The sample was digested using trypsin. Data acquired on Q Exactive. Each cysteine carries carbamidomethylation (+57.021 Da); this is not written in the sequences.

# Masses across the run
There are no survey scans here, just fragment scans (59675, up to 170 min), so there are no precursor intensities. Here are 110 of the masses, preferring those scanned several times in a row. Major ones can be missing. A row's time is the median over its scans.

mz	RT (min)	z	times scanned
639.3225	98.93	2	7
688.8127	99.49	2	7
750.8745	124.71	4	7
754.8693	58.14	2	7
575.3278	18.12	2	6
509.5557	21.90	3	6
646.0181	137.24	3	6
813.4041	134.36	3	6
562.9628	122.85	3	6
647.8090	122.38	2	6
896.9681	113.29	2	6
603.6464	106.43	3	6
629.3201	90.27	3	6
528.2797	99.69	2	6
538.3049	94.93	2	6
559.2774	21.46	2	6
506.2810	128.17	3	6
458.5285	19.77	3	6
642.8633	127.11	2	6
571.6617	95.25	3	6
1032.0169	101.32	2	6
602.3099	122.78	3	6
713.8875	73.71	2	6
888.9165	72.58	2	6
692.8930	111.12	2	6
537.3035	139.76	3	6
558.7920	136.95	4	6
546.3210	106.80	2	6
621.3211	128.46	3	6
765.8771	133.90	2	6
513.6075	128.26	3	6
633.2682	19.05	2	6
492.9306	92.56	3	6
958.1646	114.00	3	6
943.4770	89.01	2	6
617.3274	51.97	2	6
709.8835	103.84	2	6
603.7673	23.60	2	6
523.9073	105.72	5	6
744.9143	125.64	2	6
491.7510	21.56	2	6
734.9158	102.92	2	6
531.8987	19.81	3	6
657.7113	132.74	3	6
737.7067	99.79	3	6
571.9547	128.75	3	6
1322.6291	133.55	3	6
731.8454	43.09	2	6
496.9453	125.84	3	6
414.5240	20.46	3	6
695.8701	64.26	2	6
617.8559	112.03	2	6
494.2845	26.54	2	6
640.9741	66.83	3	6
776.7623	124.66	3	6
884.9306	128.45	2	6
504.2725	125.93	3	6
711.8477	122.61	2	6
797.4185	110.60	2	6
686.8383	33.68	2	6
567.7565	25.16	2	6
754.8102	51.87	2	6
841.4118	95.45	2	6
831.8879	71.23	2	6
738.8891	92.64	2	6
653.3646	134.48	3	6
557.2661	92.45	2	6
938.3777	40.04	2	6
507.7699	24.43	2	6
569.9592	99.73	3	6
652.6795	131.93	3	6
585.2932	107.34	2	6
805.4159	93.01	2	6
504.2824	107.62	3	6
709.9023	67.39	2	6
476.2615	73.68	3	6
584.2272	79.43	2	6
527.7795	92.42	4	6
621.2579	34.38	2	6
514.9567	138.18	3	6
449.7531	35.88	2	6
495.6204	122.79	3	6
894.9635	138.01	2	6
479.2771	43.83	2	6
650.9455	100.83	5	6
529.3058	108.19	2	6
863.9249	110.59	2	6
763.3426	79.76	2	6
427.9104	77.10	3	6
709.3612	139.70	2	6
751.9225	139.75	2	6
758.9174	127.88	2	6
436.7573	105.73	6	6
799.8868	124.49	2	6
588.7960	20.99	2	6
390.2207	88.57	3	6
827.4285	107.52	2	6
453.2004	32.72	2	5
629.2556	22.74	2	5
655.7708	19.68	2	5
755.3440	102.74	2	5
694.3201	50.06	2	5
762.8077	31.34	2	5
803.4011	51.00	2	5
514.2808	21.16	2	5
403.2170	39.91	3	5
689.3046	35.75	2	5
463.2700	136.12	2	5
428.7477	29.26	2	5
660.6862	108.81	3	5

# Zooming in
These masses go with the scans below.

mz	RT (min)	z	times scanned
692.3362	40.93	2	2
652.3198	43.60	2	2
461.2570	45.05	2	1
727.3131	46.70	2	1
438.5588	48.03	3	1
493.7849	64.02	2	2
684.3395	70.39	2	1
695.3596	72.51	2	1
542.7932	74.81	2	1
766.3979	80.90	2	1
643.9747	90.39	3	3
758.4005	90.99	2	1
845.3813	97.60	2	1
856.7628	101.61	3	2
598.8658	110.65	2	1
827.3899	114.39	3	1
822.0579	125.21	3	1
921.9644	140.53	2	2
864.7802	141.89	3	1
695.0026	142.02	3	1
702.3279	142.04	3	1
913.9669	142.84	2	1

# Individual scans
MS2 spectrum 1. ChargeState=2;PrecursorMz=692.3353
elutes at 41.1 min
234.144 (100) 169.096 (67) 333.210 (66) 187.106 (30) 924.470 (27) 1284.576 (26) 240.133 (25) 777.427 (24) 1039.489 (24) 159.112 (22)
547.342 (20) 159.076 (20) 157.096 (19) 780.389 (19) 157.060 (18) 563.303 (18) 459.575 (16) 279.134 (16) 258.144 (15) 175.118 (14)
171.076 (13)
Likeliest peptide: VSASDM[Oxidation]ETTIVSK (confidence 99%)
Peak annotations: 234.144 y2; 333.210 y3; 547.342 y5; 777.427 y7; 924.470 y8; 1039.489 y9; 1284.576 y12; 187.106 b2; 258.144 b3; 169.096 b2-H2O; 240.133 b3-H2O; 159.112 a2; 159.076 internal SA

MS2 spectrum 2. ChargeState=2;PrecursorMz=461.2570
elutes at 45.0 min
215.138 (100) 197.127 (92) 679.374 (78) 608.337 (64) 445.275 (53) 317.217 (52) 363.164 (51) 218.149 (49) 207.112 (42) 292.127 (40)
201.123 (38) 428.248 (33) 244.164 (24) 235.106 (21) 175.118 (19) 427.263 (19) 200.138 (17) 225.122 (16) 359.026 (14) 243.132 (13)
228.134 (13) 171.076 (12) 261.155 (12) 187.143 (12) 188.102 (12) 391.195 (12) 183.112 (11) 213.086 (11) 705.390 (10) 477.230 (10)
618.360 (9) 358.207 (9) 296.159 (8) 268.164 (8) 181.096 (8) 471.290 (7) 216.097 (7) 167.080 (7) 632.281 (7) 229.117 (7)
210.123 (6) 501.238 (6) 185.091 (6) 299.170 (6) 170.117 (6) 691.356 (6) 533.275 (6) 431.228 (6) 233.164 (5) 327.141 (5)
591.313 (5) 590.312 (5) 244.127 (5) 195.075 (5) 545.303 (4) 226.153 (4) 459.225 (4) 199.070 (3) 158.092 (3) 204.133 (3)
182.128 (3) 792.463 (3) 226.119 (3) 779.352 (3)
Likeliest peptide: ELAYQVAK (confidence 98%)
Peak annotations: 218.149 y2; 317.217 y3; 445.275 y4; 608.337 y5; 679.374 y6; 792.463 y7; 243.132 b2; 477.230 b4; 200.138 y2-H2O; 201.123 y2-NH3; 427.263 y4-H2O; 428.248 y4-NH3; 591.313 y5-NH3; 225.122 b2-H2O; 296.159 b3-H2O; 459.225 b4-H2O; 215.138 a2; 207.112 internal AY-CO; 228.134 internal QV; 235.106 internal AY; 292.127 internal YQ; 299.170 internal QVA; 363.164 internal AYQ; 391.195 internal YQV

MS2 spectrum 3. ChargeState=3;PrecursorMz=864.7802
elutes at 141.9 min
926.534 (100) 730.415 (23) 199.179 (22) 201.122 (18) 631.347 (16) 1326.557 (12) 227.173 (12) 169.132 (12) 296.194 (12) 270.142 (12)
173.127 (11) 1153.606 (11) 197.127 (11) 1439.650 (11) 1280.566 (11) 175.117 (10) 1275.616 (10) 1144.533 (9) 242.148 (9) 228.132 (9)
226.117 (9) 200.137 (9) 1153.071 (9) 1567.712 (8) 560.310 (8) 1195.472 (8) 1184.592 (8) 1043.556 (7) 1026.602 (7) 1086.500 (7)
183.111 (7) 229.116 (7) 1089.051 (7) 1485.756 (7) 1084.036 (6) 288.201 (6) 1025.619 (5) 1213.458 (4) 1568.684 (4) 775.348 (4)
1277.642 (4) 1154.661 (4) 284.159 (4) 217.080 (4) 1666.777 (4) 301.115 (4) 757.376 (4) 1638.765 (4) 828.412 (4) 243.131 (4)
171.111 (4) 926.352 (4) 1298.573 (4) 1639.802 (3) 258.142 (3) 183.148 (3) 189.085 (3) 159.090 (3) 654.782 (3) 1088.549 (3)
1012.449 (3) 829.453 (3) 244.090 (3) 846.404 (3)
Likeliest peptide: TSVEDQDELSSLLQVPIVAGTVNR and a sodium ion in place of a proton (+21.982 Da), position not fixed by the fragments (confidence 40%)
Peak annotations: 175.117 y1; 926.534 y9; 1025.619 y10; 1088.549 y20^2; 1153.071 y21^2; 189.085 b2; 926.352 b8; 1213.458 b11; 1326.557 b12; 1439.650 b13; 1567.712 b14; 1666.777 b15; 270.142 b3-H2O; 1195.472 b11-H2O; 1638.765 a15; 228.132 internal VAG; 258.142 internal GTV; 1089.051 y20^2 isotope

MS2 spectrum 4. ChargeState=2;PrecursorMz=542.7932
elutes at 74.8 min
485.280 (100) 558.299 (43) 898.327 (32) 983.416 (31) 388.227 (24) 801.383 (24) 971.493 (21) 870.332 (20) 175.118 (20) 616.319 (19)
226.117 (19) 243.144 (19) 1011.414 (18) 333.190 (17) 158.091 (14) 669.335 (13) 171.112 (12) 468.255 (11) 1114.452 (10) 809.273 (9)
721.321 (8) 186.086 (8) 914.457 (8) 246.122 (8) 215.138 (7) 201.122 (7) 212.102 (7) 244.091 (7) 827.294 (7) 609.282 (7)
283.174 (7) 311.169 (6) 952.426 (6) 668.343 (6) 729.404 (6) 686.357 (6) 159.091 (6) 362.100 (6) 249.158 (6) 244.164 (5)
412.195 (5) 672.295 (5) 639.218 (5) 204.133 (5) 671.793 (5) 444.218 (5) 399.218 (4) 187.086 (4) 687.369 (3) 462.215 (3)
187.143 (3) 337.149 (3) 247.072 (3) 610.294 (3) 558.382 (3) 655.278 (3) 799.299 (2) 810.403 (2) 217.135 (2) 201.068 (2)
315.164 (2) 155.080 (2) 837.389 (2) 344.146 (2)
Likeliest peptide: LGIDQPQWK (confidence 99%)
Peak annotations: 333.190 y2; 558.299 y4; 686.357 y5; 801.383 y6; 914.457 y7; 971.493 y8; 171.112 b2; 399.218 b4; 444.218 y3-NH3; 669.335 y5-NH3; 412.195 internal PQW; 159.091 imm W

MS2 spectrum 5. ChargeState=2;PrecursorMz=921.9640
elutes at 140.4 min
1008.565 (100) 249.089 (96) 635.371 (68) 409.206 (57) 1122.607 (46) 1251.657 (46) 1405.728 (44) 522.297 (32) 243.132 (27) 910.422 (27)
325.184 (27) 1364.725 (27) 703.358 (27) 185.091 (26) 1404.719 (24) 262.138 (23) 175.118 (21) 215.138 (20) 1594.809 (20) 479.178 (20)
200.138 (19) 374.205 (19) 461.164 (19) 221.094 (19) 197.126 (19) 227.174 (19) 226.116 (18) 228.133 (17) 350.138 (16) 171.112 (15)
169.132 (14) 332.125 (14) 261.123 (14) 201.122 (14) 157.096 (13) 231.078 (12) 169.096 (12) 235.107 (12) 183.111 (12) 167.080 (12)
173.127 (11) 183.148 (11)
Likeliest peptide: M[Oxidation]TTELENPYILLFDK (confidence 99%)
Peak annotations: 262.138 y2; 409.206 y3; 522.297 y4; 635.371 y5; 1008.565 y8; 1122.607 y9; 1251.657 y10; 1364.725 y11; 1594.809 y13; 249.089 b2; 350.138 b3; 479.178 b4; 185.091 b2-CH4SO; 231.078 b2-H2O; 332.125 b3-H2O; 461.164 b4-H2O; 221.094 a2; 215.138 internal EL-CO; 227.174 internal IL; 243.132 internal EL; 261.123 internal PY; 374.205 internal PYI

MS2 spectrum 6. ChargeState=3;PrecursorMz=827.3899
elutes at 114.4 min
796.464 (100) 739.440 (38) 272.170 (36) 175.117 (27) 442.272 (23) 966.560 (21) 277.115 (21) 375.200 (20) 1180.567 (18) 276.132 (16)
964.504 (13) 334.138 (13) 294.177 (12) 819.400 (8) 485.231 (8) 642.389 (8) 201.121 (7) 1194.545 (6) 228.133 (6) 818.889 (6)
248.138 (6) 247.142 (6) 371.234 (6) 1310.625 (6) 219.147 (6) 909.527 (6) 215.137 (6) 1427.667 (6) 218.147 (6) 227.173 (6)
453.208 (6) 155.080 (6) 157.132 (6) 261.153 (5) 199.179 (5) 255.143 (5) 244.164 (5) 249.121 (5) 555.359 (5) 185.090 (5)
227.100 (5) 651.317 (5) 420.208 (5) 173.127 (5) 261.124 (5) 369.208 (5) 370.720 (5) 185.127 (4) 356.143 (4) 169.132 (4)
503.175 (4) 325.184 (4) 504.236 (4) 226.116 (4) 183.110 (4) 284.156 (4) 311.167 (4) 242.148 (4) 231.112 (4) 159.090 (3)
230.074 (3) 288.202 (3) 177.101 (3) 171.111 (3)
Likeliest peptide: FDGFAVAGCSPEEM[Oxidation]GIGPSIAVPR (confidence 90%)
Peak annotations: 175.117 y1; 272.170 y2; 371.234 y3; 442.272 y4; 555.359 y5; 642.389 y6; 739.440 y7; 796.464 y8; 909.527 y9; 966.560 y10; 255.143 y2-NH3; 155.080 internal GP; 157.132 internal IA-CO; 171.111 internal AV; 173.127 internal SI-CO; 183.110 internal SI-H2O; 185.090 internal SP; 185.127 internal IA; 201.121 internal SI; 227.100 internal PE; 228.133 internal VAG; 242.148 internal AVA; 276.132 internal GFA; 325.184 internal GIGP; 356.143 internal PEE; 369.208 internal PSIA; 375.200 internal GFAV; 503.175 internal PEEM[Oxidation]

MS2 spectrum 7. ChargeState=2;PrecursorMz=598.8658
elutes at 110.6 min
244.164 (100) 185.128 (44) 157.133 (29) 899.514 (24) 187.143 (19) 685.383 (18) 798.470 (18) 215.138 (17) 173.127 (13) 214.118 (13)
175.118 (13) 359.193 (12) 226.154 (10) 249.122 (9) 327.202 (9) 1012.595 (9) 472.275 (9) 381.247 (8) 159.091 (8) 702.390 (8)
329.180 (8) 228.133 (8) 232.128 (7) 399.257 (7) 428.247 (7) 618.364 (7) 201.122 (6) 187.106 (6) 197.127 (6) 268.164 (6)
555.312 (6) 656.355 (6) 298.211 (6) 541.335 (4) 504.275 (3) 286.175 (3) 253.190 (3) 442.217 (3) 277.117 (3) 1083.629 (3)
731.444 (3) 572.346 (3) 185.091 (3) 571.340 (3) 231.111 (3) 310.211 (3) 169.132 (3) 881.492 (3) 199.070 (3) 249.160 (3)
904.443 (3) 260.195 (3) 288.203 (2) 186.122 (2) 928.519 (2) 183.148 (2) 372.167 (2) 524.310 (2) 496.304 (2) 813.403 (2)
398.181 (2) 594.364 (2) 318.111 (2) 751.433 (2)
Likeliest peptide: LALTLNVIDPK (confidence 99%)
Peak annotations: 244.164 y2; 359.193 y3; 472.275 y4; 571.340 y5; 286.175 y5^2; 685.383 y6; 798.470 y7; 899.514 y8; 1012.595 y9; 1083.629 y10; 185.128 b2; 298.211 b3; 399.257 b4; 226.154 y2-H2O; 381.247 b4-H2O; 157.133 a2; 186.122 internal NV-CO; 187.143 internal LT-CO; 197.127 internal LT-H2O; 214.118 internal NV; 215.138 internal LT; 228.133 internal LN; 327.202 internal LNV; 329.180 internal TLN; 428.247 internal TLNV

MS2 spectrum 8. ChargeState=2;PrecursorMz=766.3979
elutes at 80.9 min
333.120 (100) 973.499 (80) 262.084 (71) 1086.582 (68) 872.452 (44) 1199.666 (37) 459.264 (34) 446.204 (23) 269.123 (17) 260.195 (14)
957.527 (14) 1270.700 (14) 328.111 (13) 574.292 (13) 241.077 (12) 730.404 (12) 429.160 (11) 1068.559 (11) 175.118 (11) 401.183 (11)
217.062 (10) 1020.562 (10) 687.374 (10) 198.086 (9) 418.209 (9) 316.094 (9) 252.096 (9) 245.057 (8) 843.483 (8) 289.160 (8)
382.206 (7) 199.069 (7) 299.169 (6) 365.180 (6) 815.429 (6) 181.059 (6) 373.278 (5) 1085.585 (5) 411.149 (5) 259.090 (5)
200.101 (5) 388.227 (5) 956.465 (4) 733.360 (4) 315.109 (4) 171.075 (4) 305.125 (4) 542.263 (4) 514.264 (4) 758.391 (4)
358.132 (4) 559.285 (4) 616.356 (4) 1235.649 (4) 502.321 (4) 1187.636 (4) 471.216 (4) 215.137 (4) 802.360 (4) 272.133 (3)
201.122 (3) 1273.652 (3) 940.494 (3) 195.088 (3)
Likeliest peptide: M[Oxidation]NALLTGQIDAVNR (confidence 99%)
Peak annotations: 175.118 y1; 289.160 y2; 388.227 y3; 459.264 y4; 574.292 y5; 687.374 y6; 815.429 y7; 872.452 y8; 973.499 y9; 1086.582 y10; 1199.666 y11; 1270.700 y12; 262.084 b2; 333.120 b3; 446.204 b4; 559.285 b5; 272.133 y2-NH3; 956.465 y9-NH3; 198.086 b2-CH4SO; 245.057 b2-NH3; 269.123 b3-CH4SO; 315.109 b3-H2O; 316.094 b3-NH3; 382.206 b4-CH4SO; 542.263 b5-NH3; 305.125 a3; 418.209 a4; 215.137 internal LT; 299.169 internal NAL

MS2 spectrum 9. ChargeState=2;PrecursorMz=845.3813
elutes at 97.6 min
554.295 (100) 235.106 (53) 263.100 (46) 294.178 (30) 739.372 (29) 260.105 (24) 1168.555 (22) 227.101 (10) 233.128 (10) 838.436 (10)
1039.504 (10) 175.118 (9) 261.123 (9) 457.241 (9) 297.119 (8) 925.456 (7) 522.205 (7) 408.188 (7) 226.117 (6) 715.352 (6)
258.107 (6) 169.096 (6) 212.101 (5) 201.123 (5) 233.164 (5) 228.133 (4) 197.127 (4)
Likeliest peptide: DFM[Oxidation]QENAVGQPYFK (confidence 90%)
Peak annotations: 294.178 y2; 457.241 y3; 554.295 y4; 739.372 y6; 838.436 y7; 263.100 b2; 235.106 a2; 226.117 internal QP; 228.133 internal AVG; 233.128 internal PY-CO; 258.107 internal QE; 261.123 internal PY; 408.188 internal PYF

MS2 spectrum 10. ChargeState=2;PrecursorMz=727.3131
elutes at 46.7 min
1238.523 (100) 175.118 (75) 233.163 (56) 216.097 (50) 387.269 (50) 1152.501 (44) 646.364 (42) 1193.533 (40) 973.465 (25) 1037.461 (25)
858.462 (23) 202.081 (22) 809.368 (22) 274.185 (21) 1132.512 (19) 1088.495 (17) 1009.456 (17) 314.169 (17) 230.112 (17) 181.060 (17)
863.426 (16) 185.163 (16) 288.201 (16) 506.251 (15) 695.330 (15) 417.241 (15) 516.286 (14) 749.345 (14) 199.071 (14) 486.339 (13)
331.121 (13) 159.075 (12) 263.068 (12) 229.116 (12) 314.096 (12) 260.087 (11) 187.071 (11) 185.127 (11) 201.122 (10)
Likeliest peptide: SQGGDAENYDEIR (confidence 98%)
Peak annotations: 175.118 y1; 288.201 y2; 417.241 y3; 695.330 y5; 809.368 y6; 1009.456 y8; 1238.523 y11; 216.097 b2; 199.071 b2-NH3

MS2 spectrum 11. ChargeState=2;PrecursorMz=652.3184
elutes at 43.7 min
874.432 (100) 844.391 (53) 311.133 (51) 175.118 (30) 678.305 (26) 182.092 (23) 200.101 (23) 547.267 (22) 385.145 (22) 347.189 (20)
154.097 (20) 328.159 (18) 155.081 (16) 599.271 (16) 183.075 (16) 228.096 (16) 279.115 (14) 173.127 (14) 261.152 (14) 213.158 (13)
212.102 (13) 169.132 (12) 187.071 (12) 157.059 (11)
Likeliest peptide: unidentified

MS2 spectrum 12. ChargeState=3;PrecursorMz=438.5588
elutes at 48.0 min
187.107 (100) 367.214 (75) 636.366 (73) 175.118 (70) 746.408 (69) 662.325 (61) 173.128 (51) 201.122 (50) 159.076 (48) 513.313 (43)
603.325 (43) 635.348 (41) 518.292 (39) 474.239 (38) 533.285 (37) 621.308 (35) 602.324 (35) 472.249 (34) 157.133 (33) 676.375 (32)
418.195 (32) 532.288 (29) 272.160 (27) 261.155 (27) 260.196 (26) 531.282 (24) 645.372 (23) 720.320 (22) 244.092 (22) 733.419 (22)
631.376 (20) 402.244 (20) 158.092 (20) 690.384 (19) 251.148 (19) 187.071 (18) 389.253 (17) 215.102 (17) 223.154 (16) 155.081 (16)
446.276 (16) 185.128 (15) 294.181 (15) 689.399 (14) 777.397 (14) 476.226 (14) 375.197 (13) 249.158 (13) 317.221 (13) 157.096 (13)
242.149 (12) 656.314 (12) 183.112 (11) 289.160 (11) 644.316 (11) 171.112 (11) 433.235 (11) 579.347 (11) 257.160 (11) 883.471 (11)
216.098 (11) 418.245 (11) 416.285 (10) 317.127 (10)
Likeliest peptide: LADMHTNITAAR (confidence 99%)
Peak annotations: 175.118 y1; 418.245 y4; 645.372 y6; 746.408 y7; 883.471 y8; 185.128 b2; 158.092 y1-NH3; 513.313 y5-H2O; 257.160 y5-H2O^2; 433.235 y8-H2O^2; 157.133 a2; 272.160 a3

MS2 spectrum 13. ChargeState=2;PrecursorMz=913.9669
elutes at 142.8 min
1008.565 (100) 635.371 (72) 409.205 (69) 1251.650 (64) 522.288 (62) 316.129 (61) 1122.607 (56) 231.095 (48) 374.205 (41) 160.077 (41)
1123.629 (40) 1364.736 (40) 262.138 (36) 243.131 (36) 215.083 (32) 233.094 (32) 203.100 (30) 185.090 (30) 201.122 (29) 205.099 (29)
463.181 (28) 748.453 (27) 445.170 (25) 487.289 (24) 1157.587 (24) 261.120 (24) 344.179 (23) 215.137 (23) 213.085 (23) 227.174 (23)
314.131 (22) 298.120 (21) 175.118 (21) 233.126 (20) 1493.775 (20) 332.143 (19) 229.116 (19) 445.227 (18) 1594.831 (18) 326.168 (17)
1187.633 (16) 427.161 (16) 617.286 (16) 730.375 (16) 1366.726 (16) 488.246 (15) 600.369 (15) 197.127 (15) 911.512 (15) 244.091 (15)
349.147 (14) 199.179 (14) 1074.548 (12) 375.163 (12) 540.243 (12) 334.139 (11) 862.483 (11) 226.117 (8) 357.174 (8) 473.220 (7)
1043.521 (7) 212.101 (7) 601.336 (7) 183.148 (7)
Relative to scan 5, the neutral mass is about 15.99 Da lighter. Recurring here: scan 5's y3, y4, y5, y8, y9, y10, y11 and y13. Moved by the same mass: scan 5's b2 to 233.094, b3 to 334.139, b4 to 463.181.
Likeliest peptide: MTTELENPYILLFDK (confidence 99%)
Peak annotations: 262.138 y2; 409.205 y3; 522.288 y4; 635.371 y5; 748.453 y6; 911.512 y7; 1008.565 y8; 1122.607 y9; 1251.650 y10; 1364.736 y11; 1493.775 y12; 1594.831 y13; 233.094 b2; 334.139 b3; 463.181 b4; 215.083 b2-H2O; 316.129 b3-H2O; 445.170 b4-H2O; 205.099 a2; 185.090 internal TT-H2O; 199.179 internal IL-CO; 203.100 internal TT; 212.101 internal NP; 213.085 internal TE-H2O; 215.137 internal EL-CO; 227.174 internal IL; 231.095 internal TE; 233.126 internal PY-CO; 243.131 internal EL; 244.091 internal EN; 261.120 internal PY; 314.131 internal TTE-H2O; 326.168 internal TEL-H2O; 332.143 internal TTE; 344.179 internal TEL; 357.174 internal LEN; 374.205 internal PYI; 375.163 internal NPY; 445.227 internal TTEL; 473.220 internal TELE; 487.289 internal PYIL; 488.246 internal NPYI; 600.369 internal PYILL

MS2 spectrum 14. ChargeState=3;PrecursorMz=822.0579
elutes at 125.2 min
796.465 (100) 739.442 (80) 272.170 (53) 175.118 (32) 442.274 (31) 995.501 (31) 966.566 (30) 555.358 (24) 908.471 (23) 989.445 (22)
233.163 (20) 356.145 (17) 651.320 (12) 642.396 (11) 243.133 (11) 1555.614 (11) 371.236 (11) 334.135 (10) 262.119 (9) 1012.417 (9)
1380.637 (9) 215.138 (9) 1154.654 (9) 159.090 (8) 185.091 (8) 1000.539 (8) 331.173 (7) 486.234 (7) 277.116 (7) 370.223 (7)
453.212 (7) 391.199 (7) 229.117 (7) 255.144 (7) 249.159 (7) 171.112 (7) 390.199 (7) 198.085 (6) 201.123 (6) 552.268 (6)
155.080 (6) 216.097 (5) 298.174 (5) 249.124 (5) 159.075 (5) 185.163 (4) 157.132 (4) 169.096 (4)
Against scan 6, the neutral mass is about 16.00 Da lighter. The peaks in common include that scan's y2, y3, y4, y5, y6, y7, y8 and y10.
Likeliest peptide: FDGFAVAGCSPEEMGIGPSIAVPR (confidence 90%)
Peak annotations: 175.118 y1; 272.170 y2; 371.236 y3; 442.274 y4; 555.358 y5; 642.396 y6; 739.442 y7; 370.223 y7^2; 796.465 y8; 966.566 y10; 1012.417 b10; 1555.614 b15; 255.144 y2-NH3; 155.080 internal GP; 171.112 internal AV; 185.091 internal SP; 201.123 internal SI; 298.174 internal PSI; 356.145 internal PEE

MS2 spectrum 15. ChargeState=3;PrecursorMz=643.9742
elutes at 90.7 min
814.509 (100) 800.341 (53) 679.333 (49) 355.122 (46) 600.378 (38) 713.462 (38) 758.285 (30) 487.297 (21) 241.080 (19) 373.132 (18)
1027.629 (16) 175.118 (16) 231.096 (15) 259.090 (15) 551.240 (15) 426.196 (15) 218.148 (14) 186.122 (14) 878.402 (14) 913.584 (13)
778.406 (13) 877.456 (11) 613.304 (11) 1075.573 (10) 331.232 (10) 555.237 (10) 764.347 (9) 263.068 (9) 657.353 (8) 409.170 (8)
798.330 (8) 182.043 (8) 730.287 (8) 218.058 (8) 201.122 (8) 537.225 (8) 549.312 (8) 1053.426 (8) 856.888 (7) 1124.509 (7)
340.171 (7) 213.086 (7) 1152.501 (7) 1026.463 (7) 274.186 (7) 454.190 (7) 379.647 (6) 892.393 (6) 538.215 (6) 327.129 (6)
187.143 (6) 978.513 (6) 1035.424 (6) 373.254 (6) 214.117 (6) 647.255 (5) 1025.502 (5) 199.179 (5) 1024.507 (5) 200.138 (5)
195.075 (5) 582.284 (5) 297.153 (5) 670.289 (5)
Likeliest peptide: no confident match

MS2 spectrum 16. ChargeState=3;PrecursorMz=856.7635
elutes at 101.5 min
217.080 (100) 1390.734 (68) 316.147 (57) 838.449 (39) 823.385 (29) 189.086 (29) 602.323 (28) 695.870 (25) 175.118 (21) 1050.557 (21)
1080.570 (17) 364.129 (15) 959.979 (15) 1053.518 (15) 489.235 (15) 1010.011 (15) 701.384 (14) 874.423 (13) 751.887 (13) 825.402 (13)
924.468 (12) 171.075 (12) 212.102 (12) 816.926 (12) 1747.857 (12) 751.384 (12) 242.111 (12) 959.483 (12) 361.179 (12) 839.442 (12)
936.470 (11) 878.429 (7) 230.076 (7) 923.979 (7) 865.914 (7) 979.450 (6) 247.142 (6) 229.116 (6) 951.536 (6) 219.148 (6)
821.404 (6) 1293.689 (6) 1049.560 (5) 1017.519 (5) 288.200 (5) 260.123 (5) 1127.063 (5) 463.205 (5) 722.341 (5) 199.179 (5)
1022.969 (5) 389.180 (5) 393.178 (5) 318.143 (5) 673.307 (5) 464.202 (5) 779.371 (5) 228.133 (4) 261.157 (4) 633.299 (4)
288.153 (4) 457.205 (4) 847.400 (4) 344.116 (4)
Likeliest peptide: SEVFSTAVDNQPNVEIHVLQGER (confidence 99%)
Peak annotations: 175.118 y1; 361.179 y3; 489.235 y4; 602.323 y5; 701.384 y6; 838.449 y7; 951.536 y8; 1080.570 y9; 1293.689 y11; 1390.734 y12; 695.870 y12^2; 816.926 y14^2; 1747.857 y15; 874.423 y15^2; 923.979 y16^2; 959.483 y17^2; 1010.011 y18^2; 1053.518 y19^2; 1127.063 y20^2; 217.080 b2; 316.147 b3; 722.341 b7; 821.404 b8; 751.384 y13-NH3^2; 865.914 y15-NH3^2; 189.086 a2; 288.153 a3; 212.102 internal PN; 219.148 internal VF-CO; 229.116 internal EV; 230.076 internal DN; 242.111 internal STA-H2O; 247.142 internal VF; 260.123 internal STA; 751.887 y13-NH3^2 isotope; 959.979 y17^2 isotope

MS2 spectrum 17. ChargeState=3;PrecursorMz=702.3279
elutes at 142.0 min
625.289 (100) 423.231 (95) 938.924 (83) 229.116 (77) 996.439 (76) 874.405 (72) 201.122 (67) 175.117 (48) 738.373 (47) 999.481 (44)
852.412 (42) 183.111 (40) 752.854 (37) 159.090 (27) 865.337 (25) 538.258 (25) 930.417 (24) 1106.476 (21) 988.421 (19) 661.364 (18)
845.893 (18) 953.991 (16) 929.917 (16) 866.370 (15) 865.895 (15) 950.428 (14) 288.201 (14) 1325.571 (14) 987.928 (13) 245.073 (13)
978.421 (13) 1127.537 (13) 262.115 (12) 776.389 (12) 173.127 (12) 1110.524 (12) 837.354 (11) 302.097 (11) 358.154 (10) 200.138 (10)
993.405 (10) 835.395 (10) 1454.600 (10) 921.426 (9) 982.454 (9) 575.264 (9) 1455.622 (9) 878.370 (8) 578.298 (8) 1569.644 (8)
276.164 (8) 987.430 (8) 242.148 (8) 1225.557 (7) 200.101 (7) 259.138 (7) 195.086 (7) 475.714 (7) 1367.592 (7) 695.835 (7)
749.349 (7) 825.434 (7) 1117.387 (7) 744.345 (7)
Likeliest peptide: not identified

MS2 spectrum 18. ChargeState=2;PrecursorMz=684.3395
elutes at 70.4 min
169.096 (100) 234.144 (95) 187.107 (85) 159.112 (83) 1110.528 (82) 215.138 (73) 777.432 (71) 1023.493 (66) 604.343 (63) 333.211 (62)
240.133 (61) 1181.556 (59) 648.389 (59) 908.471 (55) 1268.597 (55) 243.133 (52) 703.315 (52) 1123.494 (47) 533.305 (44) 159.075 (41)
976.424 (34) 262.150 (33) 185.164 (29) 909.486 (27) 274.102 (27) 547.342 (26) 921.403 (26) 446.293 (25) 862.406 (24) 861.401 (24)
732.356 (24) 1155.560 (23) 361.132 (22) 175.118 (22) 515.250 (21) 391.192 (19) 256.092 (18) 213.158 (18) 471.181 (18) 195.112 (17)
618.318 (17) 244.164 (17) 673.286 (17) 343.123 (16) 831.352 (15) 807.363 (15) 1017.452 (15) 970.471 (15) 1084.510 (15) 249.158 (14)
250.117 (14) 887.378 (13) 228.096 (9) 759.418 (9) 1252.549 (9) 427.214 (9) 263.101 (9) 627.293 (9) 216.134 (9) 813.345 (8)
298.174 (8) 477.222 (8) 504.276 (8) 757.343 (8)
Relative to scan 1, the neutral mass is about 15.99 Da lighter. Recurring here: scan 1's b2, y2, y3, y5 and y7. Moved by the same mass: scan 1's y8 to 908.471, y9 to 1023.493, y12 to 1268.597.
Likeliest peptide: VSASDMETTIVSK (confidence 99%)
Peak annotations: 234.144 y2; 333.211 y3; 446.293 y4; 547.342 y5; 648.389 y6; 777.432 y7; 908.471 y8; 1023.493 y9; 1110.528 y10; 1181.556 y11; 1268.597 y12; 187.107 b2; 216.134 y2-H2O; 759.418 y7-H2O; 169.096 b2-H2O; 240.133 b3-H2O; 1017.452 b10-H2O; 159.112 a2; 159.075 internal SA; 185.164 internal IV-CO; 213.158 internal IV; 215.138 internal TI; 256.092 internal ASD-H2O; 274.102 internal ASD; 361.132 internal SASD

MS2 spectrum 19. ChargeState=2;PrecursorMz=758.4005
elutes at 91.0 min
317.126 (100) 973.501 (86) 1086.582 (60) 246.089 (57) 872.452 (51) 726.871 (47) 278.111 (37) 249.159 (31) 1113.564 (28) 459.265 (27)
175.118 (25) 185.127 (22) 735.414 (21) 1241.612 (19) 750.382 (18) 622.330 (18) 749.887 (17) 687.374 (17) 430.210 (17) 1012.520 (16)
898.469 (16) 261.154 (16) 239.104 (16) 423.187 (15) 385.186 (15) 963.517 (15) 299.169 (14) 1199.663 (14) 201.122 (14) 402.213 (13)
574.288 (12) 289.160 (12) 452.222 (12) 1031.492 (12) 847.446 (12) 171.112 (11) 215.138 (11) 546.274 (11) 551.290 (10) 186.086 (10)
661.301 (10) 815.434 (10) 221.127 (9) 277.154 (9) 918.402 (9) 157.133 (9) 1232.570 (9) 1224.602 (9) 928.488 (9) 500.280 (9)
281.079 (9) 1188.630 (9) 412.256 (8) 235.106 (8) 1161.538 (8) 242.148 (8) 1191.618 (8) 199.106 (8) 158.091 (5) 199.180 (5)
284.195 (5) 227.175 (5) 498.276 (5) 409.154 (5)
Against scan 8, this peptide measures about 15.99 Da lighter. The peaks in common include scan 8's y4, y5, y6, y7, y8, y9, y10 and y11. Moved by the same mass: scan 8's b2 to 246.089, b3 to 317.126, b4 to 430.210.
Likeliest peptide: MNALLTGQIDAVNR (confidence 99%)
Peak annotations: 175.118 y1; 289.160 y2; 459.265 y4; 574.288 y5; 687.374 y6; 815.434 y7; 872.452 y8; 973.501 y9; 1086.582 y10; 1199.663 y11; 246.089 b2; 317.126 b3; 430.210 b4; 158.091 y1-NH3; 402.213 a4; 749.887 parent-NH3^2; 157.133 internal AL-CO; 171.112 internal AV; 185.127 internal AL; 186.086 internal NA; 199.180 internal LL-CO; 215.138 internal LT; 227.175 internal LL; 242.148 internal QI; 299.169 internal NAL; 412.256 internal NALL; 750.382 parent-NH3^2 isotope

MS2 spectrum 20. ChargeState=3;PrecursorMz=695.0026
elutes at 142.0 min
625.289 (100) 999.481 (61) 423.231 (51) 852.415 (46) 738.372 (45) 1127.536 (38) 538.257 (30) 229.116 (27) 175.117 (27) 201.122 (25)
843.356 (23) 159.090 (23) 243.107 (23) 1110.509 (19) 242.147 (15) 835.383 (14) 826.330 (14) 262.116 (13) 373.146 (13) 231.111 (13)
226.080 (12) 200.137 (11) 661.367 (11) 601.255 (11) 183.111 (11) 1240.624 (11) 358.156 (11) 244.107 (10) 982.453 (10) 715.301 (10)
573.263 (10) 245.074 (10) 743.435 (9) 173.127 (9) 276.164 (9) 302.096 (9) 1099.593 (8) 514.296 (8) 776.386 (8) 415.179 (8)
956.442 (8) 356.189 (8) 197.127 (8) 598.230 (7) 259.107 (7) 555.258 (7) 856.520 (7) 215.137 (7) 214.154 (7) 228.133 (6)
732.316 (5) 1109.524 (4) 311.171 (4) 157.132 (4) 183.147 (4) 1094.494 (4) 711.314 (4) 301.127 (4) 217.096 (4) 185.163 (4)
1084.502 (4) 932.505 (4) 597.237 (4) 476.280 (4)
Likeliest peptide: LDEGWNQIQFNLSDFTR (confidence 99%)
Peak annotations: 175.117 y1; 276.164 y2; 423.231 y3; 538.257 y4; 625.289 y5; 738.372 y6; 852.415 y7; 999.481 y8; 1127.536 y9; 1240.624 y10; 229.116 b2; 358.156 b3; 415.179 b4; 601.255 b5; 715.301 b6; 843.356 b7; 956.442 b8; 1084.502 b9; 835.383 y7-NH3; 982.453 y8-NH3; 1109.524 y9-H2O; 1110.509 y9-NH3; 826.330 b7-NH3; 201.122 a2; 573.263 a5; 200.137 internal NL-CO; 214.154 internal QI-CO; 228.133 internal NL; 242.147 internal QI; 243.107 internal NQ; 244.107 internal GW; 245.074 internal DE; 262.116 internal FN; 301.127 internal WN; 302.096 internal DEG; 356.189 internal NQI; 373.146 internal EGW; 159.090 imm W

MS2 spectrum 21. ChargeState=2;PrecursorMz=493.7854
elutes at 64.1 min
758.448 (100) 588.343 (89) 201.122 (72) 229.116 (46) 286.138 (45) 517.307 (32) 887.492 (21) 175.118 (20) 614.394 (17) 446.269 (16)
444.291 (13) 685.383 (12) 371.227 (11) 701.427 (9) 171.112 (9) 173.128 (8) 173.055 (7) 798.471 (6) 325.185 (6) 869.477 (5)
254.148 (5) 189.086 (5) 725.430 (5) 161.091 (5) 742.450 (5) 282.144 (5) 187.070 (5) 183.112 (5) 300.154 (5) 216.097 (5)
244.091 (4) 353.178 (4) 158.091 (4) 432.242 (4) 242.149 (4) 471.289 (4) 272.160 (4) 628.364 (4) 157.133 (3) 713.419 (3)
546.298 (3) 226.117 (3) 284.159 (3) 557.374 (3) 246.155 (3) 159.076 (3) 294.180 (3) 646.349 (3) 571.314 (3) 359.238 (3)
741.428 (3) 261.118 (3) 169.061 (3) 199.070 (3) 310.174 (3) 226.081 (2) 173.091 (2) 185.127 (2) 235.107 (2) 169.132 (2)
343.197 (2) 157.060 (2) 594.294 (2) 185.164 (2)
Likeliest peptide: VEGIAASLAR (confidence 99%)
Peak annotations: 175.118 y1; 246.155 y2; 359.238 y3; 446.269 y4; 517.307 y5; 588.343 y6; 701.427 y7; 758.448 y8; 887.492 y9; 229.116 b2; 286.138 b3; 158.091 y1-NH3; 571.314 y6-NH3; 741.428 y8-NH3; 869.477 y9-H2O; 201.122 a2; 157.133 internal IA-CO; 159.076 internal AS; 169.061 internal EG-H2O; 171.112 internal GI; 185.127 internal IA; 187.070 internal EG; 242.149 internal GIA; 254.148 internal ASL-H2O; 272.160 internal ASL; 282.144 internal EGI-H2O; 300.154 internal EGI; 343.197 internal IAAS

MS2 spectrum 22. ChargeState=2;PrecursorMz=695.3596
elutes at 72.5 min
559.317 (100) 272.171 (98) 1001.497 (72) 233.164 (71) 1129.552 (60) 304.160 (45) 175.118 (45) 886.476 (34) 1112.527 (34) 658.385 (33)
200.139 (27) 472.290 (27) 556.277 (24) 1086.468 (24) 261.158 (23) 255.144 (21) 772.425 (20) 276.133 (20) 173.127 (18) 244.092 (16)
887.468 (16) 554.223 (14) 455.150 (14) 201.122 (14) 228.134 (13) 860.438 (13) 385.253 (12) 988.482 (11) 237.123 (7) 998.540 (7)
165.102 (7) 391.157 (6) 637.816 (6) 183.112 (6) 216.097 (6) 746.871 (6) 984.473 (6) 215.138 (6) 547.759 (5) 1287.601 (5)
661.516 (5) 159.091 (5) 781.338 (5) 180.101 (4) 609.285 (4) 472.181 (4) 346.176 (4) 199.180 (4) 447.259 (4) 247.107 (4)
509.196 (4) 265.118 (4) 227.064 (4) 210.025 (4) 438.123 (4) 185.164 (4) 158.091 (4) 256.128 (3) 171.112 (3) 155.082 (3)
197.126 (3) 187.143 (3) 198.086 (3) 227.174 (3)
Likeliest peptide: LFQDNNVSSIPR (confidence 99%)
Peak annotations: 175.118 y1; 272.171 y2; 385.253 y3; 472.290 y4; 559.317 y5; 658.385 y6; 772.425 y7; 886.476 y8; 1001.497 y9; 1129.552 y10; 261.158 b2; 158.091 y1-NH3; 255.144 y2-NH3; 984.473 y9-NH3; 1112.527 y10-NH3; 556.277 y10-H2O^2; 233.164 a2; 173.127 internal SI-CO; 183.112 internal SI-H2O; 201.122 internal SI; 216.097 internal QD-CO; 244.092 internal QD; 276.133 internal FQ; 391.157 internal FQD

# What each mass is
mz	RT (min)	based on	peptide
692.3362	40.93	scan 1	VSASDM[Oxidation]ETTIVSK
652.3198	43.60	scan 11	unknown
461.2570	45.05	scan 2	ELAYQVAK
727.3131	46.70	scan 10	SQGGDAENYDEIR
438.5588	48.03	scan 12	LADMHTNITAAR
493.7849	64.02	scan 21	VEGIAASLAR
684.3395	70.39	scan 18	VSASDMETTIVSK
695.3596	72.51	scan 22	LFQDNNVSSIPR
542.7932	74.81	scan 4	LGIDQPQWK
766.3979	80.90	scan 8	M[Oxidation]NALLTGQIDAVNR
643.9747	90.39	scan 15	unknown
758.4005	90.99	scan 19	MNALLTGQIDAVNR
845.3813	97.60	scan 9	DFM[Oxidation]QENAVGQPYFK
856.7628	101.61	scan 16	SEVFSTAVDNQPNVEIHVLQGER
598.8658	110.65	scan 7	LALTLNVIDPK
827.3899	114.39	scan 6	FDGFAVAGCSPEEM[Oxidation]GIGPSIAVPR
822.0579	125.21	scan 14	FDGFAVAGCSPEEMGIGPSIAVPR
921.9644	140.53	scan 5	M[Oxidation]TTELENPYILLFDK
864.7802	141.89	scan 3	TSVEDQDELSSLLQVPIVAGTVNR plus a sodium ion in place of a proton (+21.982 Da), site not determined (only a guess)
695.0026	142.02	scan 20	LDEGWNQIQFNLSDFTR
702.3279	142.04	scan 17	unknown
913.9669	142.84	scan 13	MTTELENPYILLFDK